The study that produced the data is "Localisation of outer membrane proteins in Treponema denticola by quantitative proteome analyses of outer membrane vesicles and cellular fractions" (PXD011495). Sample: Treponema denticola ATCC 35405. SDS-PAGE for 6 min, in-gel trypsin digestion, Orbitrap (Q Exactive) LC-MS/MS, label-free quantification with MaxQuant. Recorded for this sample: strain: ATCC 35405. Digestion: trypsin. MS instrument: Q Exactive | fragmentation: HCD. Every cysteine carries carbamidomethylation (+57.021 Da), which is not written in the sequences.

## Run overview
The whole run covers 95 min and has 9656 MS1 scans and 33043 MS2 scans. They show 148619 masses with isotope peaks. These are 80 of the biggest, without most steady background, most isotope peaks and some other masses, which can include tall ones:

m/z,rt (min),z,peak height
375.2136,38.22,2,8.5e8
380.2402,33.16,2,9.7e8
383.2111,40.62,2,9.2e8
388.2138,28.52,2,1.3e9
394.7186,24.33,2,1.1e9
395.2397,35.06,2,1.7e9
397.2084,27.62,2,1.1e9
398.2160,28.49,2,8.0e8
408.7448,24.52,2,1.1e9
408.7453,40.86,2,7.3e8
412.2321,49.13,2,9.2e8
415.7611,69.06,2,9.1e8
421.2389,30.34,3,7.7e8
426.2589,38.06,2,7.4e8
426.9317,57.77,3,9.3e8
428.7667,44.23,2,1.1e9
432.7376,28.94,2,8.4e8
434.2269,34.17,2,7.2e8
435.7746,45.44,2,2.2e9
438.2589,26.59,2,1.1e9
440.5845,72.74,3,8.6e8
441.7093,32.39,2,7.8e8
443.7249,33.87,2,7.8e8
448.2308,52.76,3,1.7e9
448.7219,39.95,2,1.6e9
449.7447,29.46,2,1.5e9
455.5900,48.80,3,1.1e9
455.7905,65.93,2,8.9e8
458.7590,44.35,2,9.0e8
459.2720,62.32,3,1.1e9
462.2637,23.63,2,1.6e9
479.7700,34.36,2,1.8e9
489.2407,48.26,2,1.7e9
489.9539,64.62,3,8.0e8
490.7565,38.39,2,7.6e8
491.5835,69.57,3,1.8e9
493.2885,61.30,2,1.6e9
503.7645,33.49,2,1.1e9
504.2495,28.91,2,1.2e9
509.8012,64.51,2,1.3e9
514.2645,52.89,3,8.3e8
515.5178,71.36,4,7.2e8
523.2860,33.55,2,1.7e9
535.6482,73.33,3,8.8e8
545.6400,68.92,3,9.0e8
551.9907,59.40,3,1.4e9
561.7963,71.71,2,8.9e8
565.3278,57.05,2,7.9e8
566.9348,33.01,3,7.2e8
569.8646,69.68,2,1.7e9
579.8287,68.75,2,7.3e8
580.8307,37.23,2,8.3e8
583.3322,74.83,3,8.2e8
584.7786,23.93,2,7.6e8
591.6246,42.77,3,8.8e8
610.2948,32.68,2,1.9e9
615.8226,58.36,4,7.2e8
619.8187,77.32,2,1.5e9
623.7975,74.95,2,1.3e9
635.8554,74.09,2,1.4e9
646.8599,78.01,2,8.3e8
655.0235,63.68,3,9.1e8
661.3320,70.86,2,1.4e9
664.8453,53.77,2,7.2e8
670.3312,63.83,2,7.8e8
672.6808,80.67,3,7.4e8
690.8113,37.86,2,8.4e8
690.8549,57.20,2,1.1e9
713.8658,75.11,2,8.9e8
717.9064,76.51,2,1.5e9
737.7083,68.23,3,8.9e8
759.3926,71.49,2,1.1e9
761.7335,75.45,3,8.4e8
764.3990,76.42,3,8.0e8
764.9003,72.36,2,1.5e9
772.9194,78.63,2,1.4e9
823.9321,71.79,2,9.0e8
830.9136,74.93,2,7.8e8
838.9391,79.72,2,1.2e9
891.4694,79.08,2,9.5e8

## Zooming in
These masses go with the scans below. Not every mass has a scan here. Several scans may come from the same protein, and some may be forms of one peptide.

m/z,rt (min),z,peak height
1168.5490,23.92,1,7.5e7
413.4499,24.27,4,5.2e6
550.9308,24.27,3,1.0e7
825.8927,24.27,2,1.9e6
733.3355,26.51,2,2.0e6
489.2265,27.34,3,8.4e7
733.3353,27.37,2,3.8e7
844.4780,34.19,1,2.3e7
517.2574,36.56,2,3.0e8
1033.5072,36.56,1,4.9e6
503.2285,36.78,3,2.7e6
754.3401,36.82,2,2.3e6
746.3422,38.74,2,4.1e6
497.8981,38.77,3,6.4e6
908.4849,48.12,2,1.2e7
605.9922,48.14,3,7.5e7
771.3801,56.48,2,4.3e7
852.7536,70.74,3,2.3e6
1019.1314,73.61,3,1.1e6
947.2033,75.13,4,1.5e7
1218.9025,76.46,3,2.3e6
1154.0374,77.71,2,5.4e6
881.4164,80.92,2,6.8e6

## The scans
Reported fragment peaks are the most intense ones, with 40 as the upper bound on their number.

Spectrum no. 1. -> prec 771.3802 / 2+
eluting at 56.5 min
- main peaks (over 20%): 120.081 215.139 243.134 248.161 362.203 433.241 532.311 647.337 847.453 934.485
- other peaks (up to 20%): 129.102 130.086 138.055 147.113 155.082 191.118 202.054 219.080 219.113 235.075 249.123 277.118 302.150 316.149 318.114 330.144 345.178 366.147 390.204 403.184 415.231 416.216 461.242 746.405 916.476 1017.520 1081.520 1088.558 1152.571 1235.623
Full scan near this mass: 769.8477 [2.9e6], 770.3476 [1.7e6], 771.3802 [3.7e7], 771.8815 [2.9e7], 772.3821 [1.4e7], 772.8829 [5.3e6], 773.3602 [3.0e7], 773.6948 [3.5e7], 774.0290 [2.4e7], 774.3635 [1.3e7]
Fragment annotation: {"y1 +K": 147.11, "y2 +T": 248.16, "y3 +N": 362.20, "y4 +A": 433.24, "y5 +V": 532.31, "y6 +D": 647.34, "y7 +V": 746.41, "y8 +T": 847.45, "y9 +S": 934.49, "y10 +M(ox)": 1081.52, "b2 +LE": 243.13, "b3 +F": 390.20, "b4 +A": 461.24, "y1-H2O": 129.10, "y1-NH3": 130.09, "y3-NH3": 345.18, "y4-H2O": 415.23, "y4-NH3": 416.22, "y9-H2O": 916.48, "y10-CH4SO": 1017.52, "y11-CH4SO": 1088.56, "y12-CH4SO": 1235.62, "a2": 215.14, "int(FA-CO)": 191.12, "int(AM(ox))": 219.08, "int(FA)": 219.11, "int(M(ox)S)": 235.08, "int(EF-CO)": 249.12, "int(EF)": 277.12, "int(TVD)": 316.15, "int(FAM(ox))": 366.15, "int(STVD)": 403.18, "imm. F": 120.08}
Proposed peptide: LEFAM(ox)STVDVANTK
Confidence: very strong, 99%
Source protein: Lipoprotein, putative (TDE_1072, Q73NT0)

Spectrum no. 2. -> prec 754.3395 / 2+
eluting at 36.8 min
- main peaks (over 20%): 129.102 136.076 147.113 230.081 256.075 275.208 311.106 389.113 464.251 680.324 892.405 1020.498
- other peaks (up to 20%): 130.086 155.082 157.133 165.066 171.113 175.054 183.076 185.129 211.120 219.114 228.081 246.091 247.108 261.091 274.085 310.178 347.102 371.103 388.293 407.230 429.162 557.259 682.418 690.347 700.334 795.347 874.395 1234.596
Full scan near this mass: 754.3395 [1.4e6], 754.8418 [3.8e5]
Fragment annotation: {"y1 +K": 147.11, "y2 +Y": 310.18, "y3 +P": 407.23, "y4 +G": 464.25, "y6 +TD": 680.32, "y7 +D": 795.35, "y8 +P": 892.41, "y9 +K": 1020.50, "y11 +DV": 1234.60, "b2 +(ac)-CA": 274.09, "b3 +D": 389.11, "y1-H2O": 129.10, "y1-NH3": 130.09, "y8-H2O": 874.40, "b2-H2O": 256.08, "b3-H2O": 371.10, "a1": 175.05, "a2": 246.09, "int(GP)": 155.08, "int(PDTD)": 429.16, "imm. Y": 136.08}
Proposed peptide: (ac)-CADVKPDTDGPYK
Confidence: strong, 85%
Source protein: Lipoprotein, putative (TDE_1072, Q73NT0)

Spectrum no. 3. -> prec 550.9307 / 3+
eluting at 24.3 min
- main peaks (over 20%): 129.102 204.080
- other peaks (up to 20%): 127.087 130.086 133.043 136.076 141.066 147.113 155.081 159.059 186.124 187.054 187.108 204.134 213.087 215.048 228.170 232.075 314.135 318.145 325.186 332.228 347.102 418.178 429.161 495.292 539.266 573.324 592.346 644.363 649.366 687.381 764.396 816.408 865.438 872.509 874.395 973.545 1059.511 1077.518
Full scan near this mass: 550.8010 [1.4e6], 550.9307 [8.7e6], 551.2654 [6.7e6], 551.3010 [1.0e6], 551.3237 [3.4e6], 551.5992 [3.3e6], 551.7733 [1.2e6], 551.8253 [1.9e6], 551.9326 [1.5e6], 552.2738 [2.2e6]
Fragment annotation: {"y1 +K": 147.11, "y2 +G": 204.13, "y3 +K": 332.23, "y4 +Y": 495.29, "y5 +P": 592.35, "y6 +G": 649.37, "y6++": 325.19, "y7 +D": 764.40, "y8 +T": 865.44, "y10 +PD": 1077.52, "y10++": 539.27, "b2 +CA": 232.08, "b3 +D": 347.10, "y1-H2O": 129.10, "y1-NH3": 130.09, "y2-H2O": 186.12, "y2-NH3": 187.11, "y10-H2O": 1059.51, "a1": 133.04, "a2": 204.08, "int(GP-CO)": 127.09, "int(GP)": 155.08, "int(PD)": 213.09, "int(VK)": 228.17, "int(PDT)": 314.14, "int(GPY)": 318.15, "int(PDTD)": 429.16, "imm. Y": 136.08}
Proposed peptide: CADVKPDTDGPYKGK
Confidence: very strong, 99%
Source protein: Lipoprotein, putative (TDE_1072, Q73NT0)

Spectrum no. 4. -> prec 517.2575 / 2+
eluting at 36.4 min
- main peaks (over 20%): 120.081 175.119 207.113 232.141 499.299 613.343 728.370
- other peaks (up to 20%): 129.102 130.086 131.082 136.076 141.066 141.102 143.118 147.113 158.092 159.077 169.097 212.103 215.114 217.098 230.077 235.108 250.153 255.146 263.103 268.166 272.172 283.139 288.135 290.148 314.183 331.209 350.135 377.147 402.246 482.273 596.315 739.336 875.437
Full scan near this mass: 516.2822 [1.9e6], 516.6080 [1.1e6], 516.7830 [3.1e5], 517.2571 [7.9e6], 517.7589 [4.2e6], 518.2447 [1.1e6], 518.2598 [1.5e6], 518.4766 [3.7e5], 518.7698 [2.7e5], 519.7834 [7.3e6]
Fragment annotation: {"y1 +R": 175.12, "y2 +G": 232.14, "y3 +V": 331.21, "y4 +A": 402.25, "y5 +P": 499.30, "y5++": 250.15, "y6 +N": 613.34, "y7 +D": 728.37, "y8 +F": 875.44, "b2 +AS": 159.08, "y1-NH3": 158.09, "y2-NH3": 215.11, "y3-NH3": 314.18, "y5-NH3": 482.27, "y6-NH3": 596.32, "b2-H2O": 141.07, "b3-H2O": 288.14, "a2": 131.08, "int(PA-CO)": 141.10, "int(PA)": 169.10, "int(SF-CO)": 207.11, "int(NP)": 212.10, "int(SF-H2O)": 217.10, "int(DN)": 230.08, "int(SF)": 235.11, "int(FD)": 263.10, "int(PAV)": 268.17, "int(NPA)": 283.14, "int(SFD)": 350.14, "int(FDN)": 377.15, "imm. F": 120.08}
Proposed peptide: ASFDNPAVGR
Confidence: very strong, 99%
Source protein: Lipoprotein, putative (TDE_1072, Q73NT0)

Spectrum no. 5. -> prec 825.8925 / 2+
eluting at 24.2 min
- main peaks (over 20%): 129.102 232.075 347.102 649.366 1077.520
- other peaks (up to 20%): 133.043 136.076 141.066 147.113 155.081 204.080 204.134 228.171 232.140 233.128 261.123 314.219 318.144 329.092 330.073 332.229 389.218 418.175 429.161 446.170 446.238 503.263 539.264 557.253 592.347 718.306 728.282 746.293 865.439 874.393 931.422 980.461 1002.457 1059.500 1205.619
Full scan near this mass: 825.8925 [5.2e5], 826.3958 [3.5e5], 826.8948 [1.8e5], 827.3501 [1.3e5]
Same neutral mass as scan 3, in a different charge state and at about the same time. The peaks in common include scan 3's y1, y2, y3, y5, y6, y8, y10 and y10++.
Fragment annotation: {"y1 +K": 147.11, "y2 +G": 204.13, "y3 +K": 332.23, "y5 +PY": 592.35, "y6 +G": 649.37, "y8 +TD": 865.44, "y9 +D": 980.46, "y10 +P": 1077.52, "y10++": 539.26, "y11 +K": 1205.62, "b2 +CA": 232.08, "b3 +D": 347.10, "b4 +V": 446.17, "y1-H2O": 129.10, "y3-H2O": 314.22, "y10-H2O": 1059.50, "b3-H2O": 329.09, "a1": 133.04, "a2": 204.08, "a4": 418.18, "int(GP)": 155.08, "int(VK)": 228.17, "int(PY-CO)": 233.13, "int(PY)": 261.12, "int(GPY)": 318.14, "int(PYK)": 389.22, "int(PDTD)": 429.16, "int(GPYK)": 446.24, "imm. Y": 136.08}
Proposed peptide: CADVKPDTDGPYKGK
Confidence: very strong, 99%
Source protein: Lipoprotein, putative (TDE_1072, Q73NT0)

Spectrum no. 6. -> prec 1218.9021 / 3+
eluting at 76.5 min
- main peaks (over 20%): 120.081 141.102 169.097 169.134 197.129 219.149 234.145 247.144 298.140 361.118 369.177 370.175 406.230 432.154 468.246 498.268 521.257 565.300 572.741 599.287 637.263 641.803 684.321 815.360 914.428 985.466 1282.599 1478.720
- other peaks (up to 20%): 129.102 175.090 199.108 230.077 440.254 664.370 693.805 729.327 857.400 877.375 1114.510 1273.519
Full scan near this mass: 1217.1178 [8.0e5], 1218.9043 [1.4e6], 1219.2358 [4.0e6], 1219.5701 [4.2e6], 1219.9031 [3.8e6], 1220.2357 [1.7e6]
Fragment annotation: {"y2 +SK": 234.15, "y4 +TA": 406.23, "y5 +D": 521.26, "y6 +Y": 684.32, "y7 +M": 815.36, "y8 +V": 914.43, "y9 +A": 985.47, "y10 +E": 1114.51, "y12 +PA": 1282.60, "y12++": 641.80, "y14 +PV": 1478.72, "b2 +FV": 247.14, "y1-H2O": 129.10, "b6-NH3": 599.29, "a2": 219.15, "int(PA-CO)": 141.10, "int(PA)": 169.10, "int(VP-CO)": 169.13, "int(VP)": 197.13, "int(PT)": 199.11, "int(GGD)": 230.08, "int(PAE)": 298.14, "int(MGGD)": 361.12, "int(PAEA)": 369.18, "int(PTGN)": 370.18, "int(PAEAV)": 468.25, "int(PTGNK)": 498.27, "int(PVPAEA)": 565.30, "imm. F": 120.08}
Proposed peptide: FVPTGNKTEEGDDELAMGGDIPVPAEAVMYDTASK
Confidence: strong, 90%
Source protein: Lipoprotein, putative (TDE_1072, Q73NT0)

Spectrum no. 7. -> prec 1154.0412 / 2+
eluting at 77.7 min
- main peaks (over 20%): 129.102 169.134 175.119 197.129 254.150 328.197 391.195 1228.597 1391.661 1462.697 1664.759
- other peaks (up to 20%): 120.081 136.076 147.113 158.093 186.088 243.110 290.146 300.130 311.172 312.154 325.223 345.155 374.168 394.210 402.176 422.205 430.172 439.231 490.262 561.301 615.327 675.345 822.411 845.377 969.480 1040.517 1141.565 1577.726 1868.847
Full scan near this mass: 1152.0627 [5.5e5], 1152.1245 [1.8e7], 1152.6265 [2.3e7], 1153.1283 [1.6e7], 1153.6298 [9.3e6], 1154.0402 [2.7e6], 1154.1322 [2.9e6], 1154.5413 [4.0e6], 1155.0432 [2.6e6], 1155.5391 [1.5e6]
Fragment annotation: {"y1 +R": 175.12, "y2 +D": 290.15, "y3 +T": 391.20, "y4 +V": 490.26, "y5 +A": 561.30, "y6 +N": 675.35, "y7 +F": 822.41, "y8 +F": 969.48, "y9 +A": 1040.52, "y10 +T": 1141.57, "y11 +S": 1228.60, "y12 +Y": 1391.66, "y13 +A": 1462.70, "y14 +D": 1577.73, "y15 +S": 1664.76, "y17 +GF": 1868.85, "b2 +PV": 197.13, "b3 +G": 254.15, "b4 +G": 311.17, "b5 +Q": 439.23, "b9": 845.38, "y1-NH3": 158.09, "y3-NH3": 374.17, "b5-NH3": 422.21, "a2": 169.13, "int(GQ)": 186.09, "int(GGQ)": 243.11, "int(GGQG)": 300.13, "imm. F": 120.08, "imm. Y": 136.08}
Proposed peptide: PVGGQGFSDAYSTAFFNAVTDR
Confidence: very strong, 99%
Source protein: Lipoprotein, putative (TDE_1072, Q73NT0)

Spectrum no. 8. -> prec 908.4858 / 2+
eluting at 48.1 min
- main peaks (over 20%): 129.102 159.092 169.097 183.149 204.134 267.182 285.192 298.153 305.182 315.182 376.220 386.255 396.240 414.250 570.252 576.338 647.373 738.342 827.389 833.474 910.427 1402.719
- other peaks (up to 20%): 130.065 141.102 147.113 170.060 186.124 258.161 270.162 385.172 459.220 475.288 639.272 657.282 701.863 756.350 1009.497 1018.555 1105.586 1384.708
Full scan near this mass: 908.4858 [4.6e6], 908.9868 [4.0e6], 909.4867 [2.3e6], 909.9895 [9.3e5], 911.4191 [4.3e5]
Fragment annotation: {"y1 +K": 147.11, "y2 +G": 204.13, "y3 +T": 305.18, "y4 +A": 376.22, "y5 +V": 475.29, "y6 +T": 576.34, "y7 +A": 647.37, "y9 +SV": 833.47, "y11 +GQ": 1018.56, "y12 +S": 1105.59, "y15 +PAE": 1402.72, "y15++": 701.86, "b2 +KW": 315.18, "b3 +V": 414.25, "y1-H2O": 129.10, "y2-H2O": 186.12, "y15-H2O": 1384.71, "b2-NH3": 298.15, "b3-H2O": 396.24, "a3": 386.26, "int(PA-CO)": 141.10, "int(PA)": 169.10, "int(PAES)": 385.17, "int(PAESGQ)": 570.25, "imm. W": 159.09}
Proposed peptide: KWVPAESGQSVATVATGK
Confidence: very strong, 99%
Source protein: Lipoprotein, putative (TDE_1072, Q73NT0)

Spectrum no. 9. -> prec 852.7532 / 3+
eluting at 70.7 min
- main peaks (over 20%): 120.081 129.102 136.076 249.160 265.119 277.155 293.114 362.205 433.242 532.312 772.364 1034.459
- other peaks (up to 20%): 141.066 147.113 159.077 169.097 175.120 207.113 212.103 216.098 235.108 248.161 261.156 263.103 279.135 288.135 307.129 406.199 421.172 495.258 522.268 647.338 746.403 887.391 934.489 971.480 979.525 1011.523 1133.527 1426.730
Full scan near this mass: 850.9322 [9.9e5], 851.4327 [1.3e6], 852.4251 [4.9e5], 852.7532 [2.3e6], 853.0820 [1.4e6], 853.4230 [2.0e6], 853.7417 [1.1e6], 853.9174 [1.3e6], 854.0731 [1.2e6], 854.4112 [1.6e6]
Compared with scan 1, this peptide measures about 1014.49 Da heavier. Shared peaks include scan 1's y1, y2, y3, y4, y5, y6, y7 and y9.
Fragment annotation: {"y1 +K": 147.11, "y2 +T": 248.16, "y3 +N": 362.21, "y4 +A": 433.24, "y5 +V": 532.31, "y6 +D": 647.34, "y7 +V": 746.40, "y9 +ST": 934.49, "y19++": 1011.52, "b2 +AS": 159.08, "b4 +FD": 421.17, "y1-H2O": 129.10, "y19-CH4SO++": 979.53, "b2-H2O": 141.07, "b3-H2O": 288.14, "imm. F": 120.08}
Proposed peptide: ASFDNPAVGRLEFAM(ox)STVDVANTK
Confidence: strong, 90%
Source protein: Lipoprotein, putative (TDE_1072, Q73NT0)

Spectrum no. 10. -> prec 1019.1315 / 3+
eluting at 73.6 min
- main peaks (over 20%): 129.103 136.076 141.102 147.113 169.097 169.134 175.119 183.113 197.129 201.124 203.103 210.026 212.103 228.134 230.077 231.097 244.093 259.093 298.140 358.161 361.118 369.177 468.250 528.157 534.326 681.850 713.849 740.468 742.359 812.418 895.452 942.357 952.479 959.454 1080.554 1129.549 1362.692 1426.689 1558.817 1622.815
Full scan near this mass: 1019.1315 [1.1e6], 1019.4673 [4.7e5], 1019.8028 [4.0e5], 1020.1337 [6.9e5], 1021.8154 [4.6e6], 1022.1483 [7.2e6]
Fragment annotation: {"y1 +K": 147.11, "y5": 534.33, "y7 +YD": 812.42, "y8 +M(ox)": 959.45, "y10 +AV": 1129.55, "y13 +PAE": 1426.69, "y13++": 713.85, "y15 +PV": 1622.82, "b2 +TE": 231.10, "y1-H2O": 129.10, "y8-CH4SO": 895.45, "y13-CH4SO": 1362.69, "y13-CH4SO++": 681.85, "y15-CH4SO": 1558.82, "a2": 203.10, "int(GGD)": 230.08, "int(PAE)": 298.14, "int(DEL)": 358.16, "int(MGGD)": 361.12, "int(PAEA)": 369.18, "imm. Y": 136.08}
Proposed peptide: TEEGDDELAMGGDIPVPAEAVM(ox)YDTASKK
Confidence: strong, 90%
Source protein: Lipoprotein, putative (TDE_1072, Q73NT0)

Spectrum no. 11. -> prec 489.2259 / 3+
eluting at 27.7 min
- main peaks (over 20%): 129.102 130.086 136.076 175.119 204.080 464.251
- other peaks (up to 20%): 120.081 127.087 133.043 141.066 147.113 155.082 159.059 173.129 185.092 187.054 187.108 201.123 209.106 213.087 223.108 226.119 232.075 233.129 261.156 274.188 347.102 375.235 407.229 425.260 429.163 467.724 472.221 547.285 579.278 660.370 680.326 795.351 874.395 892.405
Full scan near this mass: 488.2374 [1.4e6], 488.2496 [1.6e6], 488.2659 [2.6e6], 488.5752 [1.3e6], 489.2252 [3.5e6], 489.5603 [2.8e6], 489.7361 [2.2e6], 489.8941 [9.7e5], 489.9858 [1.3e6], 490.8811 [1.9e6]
Against scan 2, this peptide measures about 42.01 Da lighter. Recurring here: scan 2's y1, y3, y4, y6, y7 and y8. Moved by the same mass: that scan's b2 to 232.08, b3 to 347.10.
Fragment annotation: {"y1 +K": 147.11, "y3 +PY": 407.23, "y4 +G": 464.25, "y5 +D": 579.28, "y6 +T": 680.33, "y7 +D": 795.35, "y8 +P": 892.41, "b2 +CA": 232.08, "b3 +D": 347.10, "y1-H2O": 129.10, "y1-NH3": 130.09, "y8-H2O": 874.40, "a1": 133.04, "a2": 204.08, "int(GP-CO)": 127.09, "int(GP)": 155.08, "int(PD-CO)": 185.09, "int(PD)": 213.09, "int(PDTD)": 429.16, "imm. Y": 136.08}
Proposed peptide: CADVKPDTDGPYK
Confidence: very strong, 99%
Source protein: Lipoprotein, putative (TDE_1072, Q73NT0)

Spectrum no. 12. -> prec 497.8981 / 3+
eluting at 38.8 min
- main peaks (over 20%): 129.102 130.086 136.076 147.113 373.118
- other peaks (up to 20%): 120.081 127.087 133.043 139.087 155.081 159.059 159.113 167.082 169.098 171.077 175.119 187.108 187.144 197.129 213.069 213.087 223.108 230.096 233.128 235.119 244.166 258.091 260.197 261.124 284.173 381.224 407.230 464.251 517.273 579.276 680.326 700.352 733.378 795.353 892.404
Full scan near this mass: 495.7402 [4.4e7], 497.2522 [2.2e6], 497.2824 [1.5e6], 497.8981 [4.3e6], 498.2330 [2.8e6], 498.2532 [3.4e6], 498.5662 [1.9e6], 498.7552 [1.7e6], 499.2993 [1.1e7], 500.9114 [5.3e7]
Relative to scan 11, the neutral mass is about 26.02 Da heavier. Shared peaks include scan 11's y1, y3, y4, y5, y6, y7 and y8. Shifted by that mass: scan 11's b2 to 258.09, b3 to 373.12.
Fragment annotation: {"y1 +K": 147.11, "y3 +PY": 407.23, "y4 +G": 464.25, "y5 +D": 579.28, "y6 +T": 680.33, "y7 +D": 795.35, "y8 +P": 892.40, "b2 +(+26)-CA": 258.09, "b3 +D": 373.12, "y1-H2O": 129.10, "y1-NH3": 130.09, "a1": 159.06, "a2": 230.10, "imm. C(cam)": 133.04, "imm. Y": 136.08}
Proposed peptide: (+26)-CADVKPDTDGPYK
Confidence: strong, 90%
Source protein: Lipoprotein, putative (TDE_1072, Q73NT0)

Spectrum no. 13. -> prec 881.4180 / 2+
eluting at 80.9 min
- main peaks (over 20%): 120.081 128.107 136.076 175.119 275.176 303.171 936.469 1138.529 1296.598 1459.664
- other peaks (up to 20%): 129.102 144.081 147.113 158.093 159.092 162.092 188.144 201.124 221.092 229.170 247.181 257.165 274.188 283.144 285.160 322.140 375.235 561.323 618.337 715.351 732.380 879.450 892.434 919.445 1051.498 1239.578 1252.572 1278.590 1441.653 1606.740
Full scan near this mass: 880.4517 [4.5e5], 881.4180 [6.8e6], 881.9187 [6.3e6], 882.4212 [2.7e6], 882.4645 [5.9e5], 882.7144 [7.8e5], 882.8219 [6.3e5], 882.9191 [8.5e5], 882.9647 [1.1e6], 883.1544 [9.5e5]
Fragment annotation: {"y1 +R": 175.12, "y2 +V": 274.19, "y3 +T": 375.24, "y5 +GW": 618.34, "y6 +N": 732.38, "y7 +F": 879.45, "y8 +G": 936.47, "y9 +D": 1051.50, "y10 +S": 1138.53, "y11 +T": 1239.58, "y12 +G": 1296.60, "y13 +Y": 1459.66, "y14 +F": 1606.74, "b2 +(ac)-LF": 303.17, "y1-NH3": 158.09, "y2-NH3": 257.17, "y6-NH3": 715.35, "y8-NH3": 919.45, "y12-H2O": 1278.59, "y13-H2O": 1441.65, "b2-H2O": 285.16, "a1": 128.11, "a2": 275.18, "int(TV)": 201.12, "int(YG)": 221.09, "int(YGT)": 322.14, "imm. F": 120.08, "imm. Y": 136.08, "imm. W": 159.09}
Proposed peptide: (ac)-LFYGTSDGFNGWTVR
Confidence: moderate, 80%
Source protein: Lipoprotein, putative (TDE_1072, Q73NT0), if the peptide is right

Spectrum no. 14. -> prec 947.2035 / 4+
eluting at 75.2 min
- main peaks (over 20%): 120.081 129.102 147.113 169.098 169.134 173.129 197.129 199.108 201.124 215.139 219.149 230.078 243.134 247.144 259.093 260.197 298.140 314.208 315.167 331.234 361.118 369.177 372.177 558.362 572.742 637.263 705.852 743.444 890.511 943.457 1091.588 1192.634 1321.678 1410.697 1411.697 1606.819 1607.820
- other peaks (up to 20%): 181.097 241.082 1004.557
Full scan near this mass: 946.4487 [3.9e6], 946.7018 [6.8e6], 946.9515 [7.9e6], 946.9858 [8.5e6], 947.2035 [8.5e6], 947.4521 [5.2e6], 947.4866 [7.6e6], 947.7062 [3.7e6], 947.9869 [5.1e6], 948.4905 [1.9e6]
Fragment annotation: {"y1 +K": 147.11, "y8": 943.46, "y13": 1410.70, "y13++": 705.85, "y15 +PV": 1606.82, "b2 +FV": 247.14, "y1-H2O": 129.10, "a2": 219.15, "int(GGD)": 230.08, "int(PAE)": 298.14, "int(MGGD)": 361.12, "int(PAEA)": 369.18, "imm. F": 120.08, "y13 isotope": 1411.70, "y15 isotope": 1607.82}
Proposed peptide: FVPTGNKTEEGDDELAMGGDIPVPAEAVMYDTASKK with an M+3 precursor
Confidence: weak, 60%
Source protein: Lipoprotein, putative (TDE_1072, Q73NT0), if the peptide is right

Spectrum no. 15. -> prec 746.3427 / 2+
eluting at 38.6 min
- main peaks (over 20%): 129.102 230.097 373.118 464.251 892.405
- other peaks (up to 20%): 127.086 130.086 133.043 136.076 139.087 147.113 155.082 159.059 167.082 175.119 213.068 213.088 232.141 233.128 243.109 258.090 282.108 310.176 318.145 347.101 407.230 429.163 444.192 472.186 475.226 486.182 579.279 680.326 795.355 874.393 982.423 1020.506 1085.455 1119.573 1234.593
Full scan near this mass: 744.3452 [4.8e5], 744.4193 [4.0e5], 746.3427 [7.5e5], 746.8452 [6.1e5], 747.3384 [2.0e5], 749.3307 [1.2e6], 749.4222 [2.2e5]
The same neutral mass as scan 12, at another charge and at about the same time. Shared peaks include scan 12's b3, y1, y3, y4, y5, y6, y7 and y8.
Fragment annotation: {"y1 +K": 147.11, "y2 +Y": 310.18, "y3 +P": 407.23, "y4 +G": 464.25, "y5 +D": 579.28, "y6 +T": 680.33, "y7 +D": 795.36, "y8 +P": 892.41, "y9 +K": 1020.51, "y10 +V": 1119.57, "y11 +D": 1234.59, "b2 +(+26)-CA": 258.09, "b3 +D": 373.12, "b4 +V": 472.19, "b10": 1085.46, "y1-H2O": 129.10, "y1-NH3": 130.09, "y8-H2O": 874.39, "a1": 159.06, "a2": 230.10, "a4": 444.19, "int(GP-CO)": 127.09, "int(GP)": 155.08, "int(PD)": 213.09, "int(GPY)": 318.15, "int(PDTD)": 429.16, "int(PDTDG)": 486.18, "imm. C(cam)": 133.04, "imm. Y": 136.08}
Proposed peptide: (+26)-CADVKPDTDGPYK
Confidence: strong, 90%
Source protein: Lipoprotein, putative (TDE_1072, Q73NT0)

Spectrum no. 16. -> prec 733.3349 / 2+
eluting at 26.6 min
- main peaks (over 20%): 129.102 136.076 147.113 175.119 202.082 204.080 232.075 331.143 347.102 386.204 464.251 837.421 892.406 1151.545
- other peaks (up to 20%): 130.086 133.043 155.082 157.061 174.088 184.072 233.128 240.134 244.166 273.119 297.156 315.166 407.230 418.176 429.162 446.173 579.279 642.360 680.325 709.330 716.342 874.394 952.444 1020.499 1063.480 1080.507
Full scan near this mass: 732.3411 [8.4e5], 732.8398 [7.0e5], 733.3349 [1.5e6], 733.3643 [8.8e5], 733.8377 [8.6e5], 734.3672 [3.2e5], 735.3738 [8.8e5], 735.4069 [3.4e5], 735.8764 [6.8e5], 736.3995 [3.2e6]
The same neutral mass as scan 11, at another charge. Recurring here: that scan's b2, b3, y1, y3, y4, y5, y6 and y8.
Fragment annotation: {"y1 +K": 147.11, "y3 +PY": 407.23, "y4 +G": 464.25, "y5 +D": 579.28, "y6 +T": 680.33, "y8 +PD": 892.41, "y9 +K": 1020.50, "b2 +CA": 232.08, "b3 +D": 347.10, "b4 +V": 446.17, "y1-H2O": 129.10, "y1-NH3": 130.09, "y8-H2O": 874.39, "a1": 133.04, "a2": 204.08, "a4": 418.18, "int(GP)": 155.08, "int(PDTD)": 429.16, "imm. Y": 136.08}
Proposed peptide: CADVKPDTDGPYK
Confidence: very strong, 99%
Source protein: Lipoprotein, putative (TDE_1072, Q73NT0)
Probably co-isolated: NSLAQDYRDQQK (2+, m/z 733.36): b2 202.08, b3 315.17, b4 386.20, y6 837.42, y7 952.44, b9 1063.48, y8 1080.51, y9 1151.55

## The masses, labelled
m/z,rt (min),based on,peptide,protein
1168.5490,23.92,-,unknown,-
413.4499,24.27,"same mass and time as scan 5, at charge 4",CADVKPDTDGPYKGK,"Lipoprotein, putative (Q73NT0)"
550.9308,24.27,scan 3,CADVKPDTDGPYKGK,"Lipoprotein, putative (Q73NT0)"
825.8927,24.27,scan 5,CADVKPDTDGPYKGK,"Lipoprotein, putative (Q73NT0)"
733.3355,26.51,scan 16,CADVKPDTDGPYK,"Lipoprotein, putative (Q73NT0)"
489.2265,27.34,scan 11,CADVKPDTDGPYK,"Lipoprotein, putative (Q73NT0)"
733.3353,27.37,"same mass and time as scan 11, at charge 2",CADVKPDTDGPYK,"Lipoprotein, putative (Q73NT0)"
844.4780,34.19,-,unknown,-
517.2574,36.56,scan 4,ASFDNPAVGR,"Lipoprotein, putative (Q73NT0)"
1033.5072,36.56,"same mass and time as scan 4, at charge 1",ASFDNPAVGR,"Lipoprotein, putative (Q73NT0)"
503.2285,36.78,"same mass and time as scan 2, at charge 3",(ac)-CADVKPDTDGPYK,"Lipoprotein, putative (Q73NT0)"
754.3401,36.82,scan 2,(ac)-CADVKPDTDGPYK,"Lipoprotein, putative (Q73NT0)"
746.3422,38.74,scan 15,(+26)-CADVKPDTDGPYK,"Lipoprotein, putative (Q73NT0)"
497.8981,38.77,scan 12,(+26)-CADVKPDTDGPYK,"Lipoprotein, putative (Q73NT0)"
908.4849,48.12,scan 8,KWVPAESGQSVATVATGK,"Lipoprotein, putative (Q73NT0)"
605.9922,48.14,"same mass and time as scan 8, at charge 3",KWVPAESGQSVATVATGK,"Lipoprotein, putative (Q73NT0)"
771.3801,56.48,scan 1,LEFAM(ox)STVDVANTK,"Lipoprotein, putative (Q73NT0)"
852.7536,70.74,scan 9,ASFDNPAVGRLEFAM(ox)STVDVANTK,"Lipoprotein, putative (Q73NT0)"
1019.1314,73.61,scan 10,TEEGDDELAMGGDIPVPAEAVM(ox)YDTASKK,"Lipoprotein, putative (Q73NT0)"
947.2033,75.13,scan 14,FVPTGNKTEEGDDELAMGGDIPVPAEAVMYDTASKK with an M+3 precursor (uncertain),"Lipoprotein, putative (Q73NT0), if the peptide is right"
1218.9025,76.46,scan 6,FVPTGNKTEEGDDELAMGGDIPVPAEAVMYDTASK,"Lipoprotein, putative (Q73NT0)"
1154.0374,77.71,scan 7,PVGGQGFSDAYSTAFFNAVTDR,"Lipoprotein, putative (Q73NT0)"
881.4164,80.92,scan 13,(ac)-LFYGTSDGFNGWTVR (uncertain),"Lipoprotein, putative (Q73NT0), if the peptide is right"

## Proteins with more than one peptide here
- Scans 1, 2, 3, 4, 5, 6, 7, 8, 9, 10, 11, 12, 15 and 16: 9 peptides of Lipoprotein, putative (TDE_1072, Q73NT0). These scans cover residues 395-409, 430-475 and 480-532 of its 871 residues. Scans 13 and 14 may belong here too.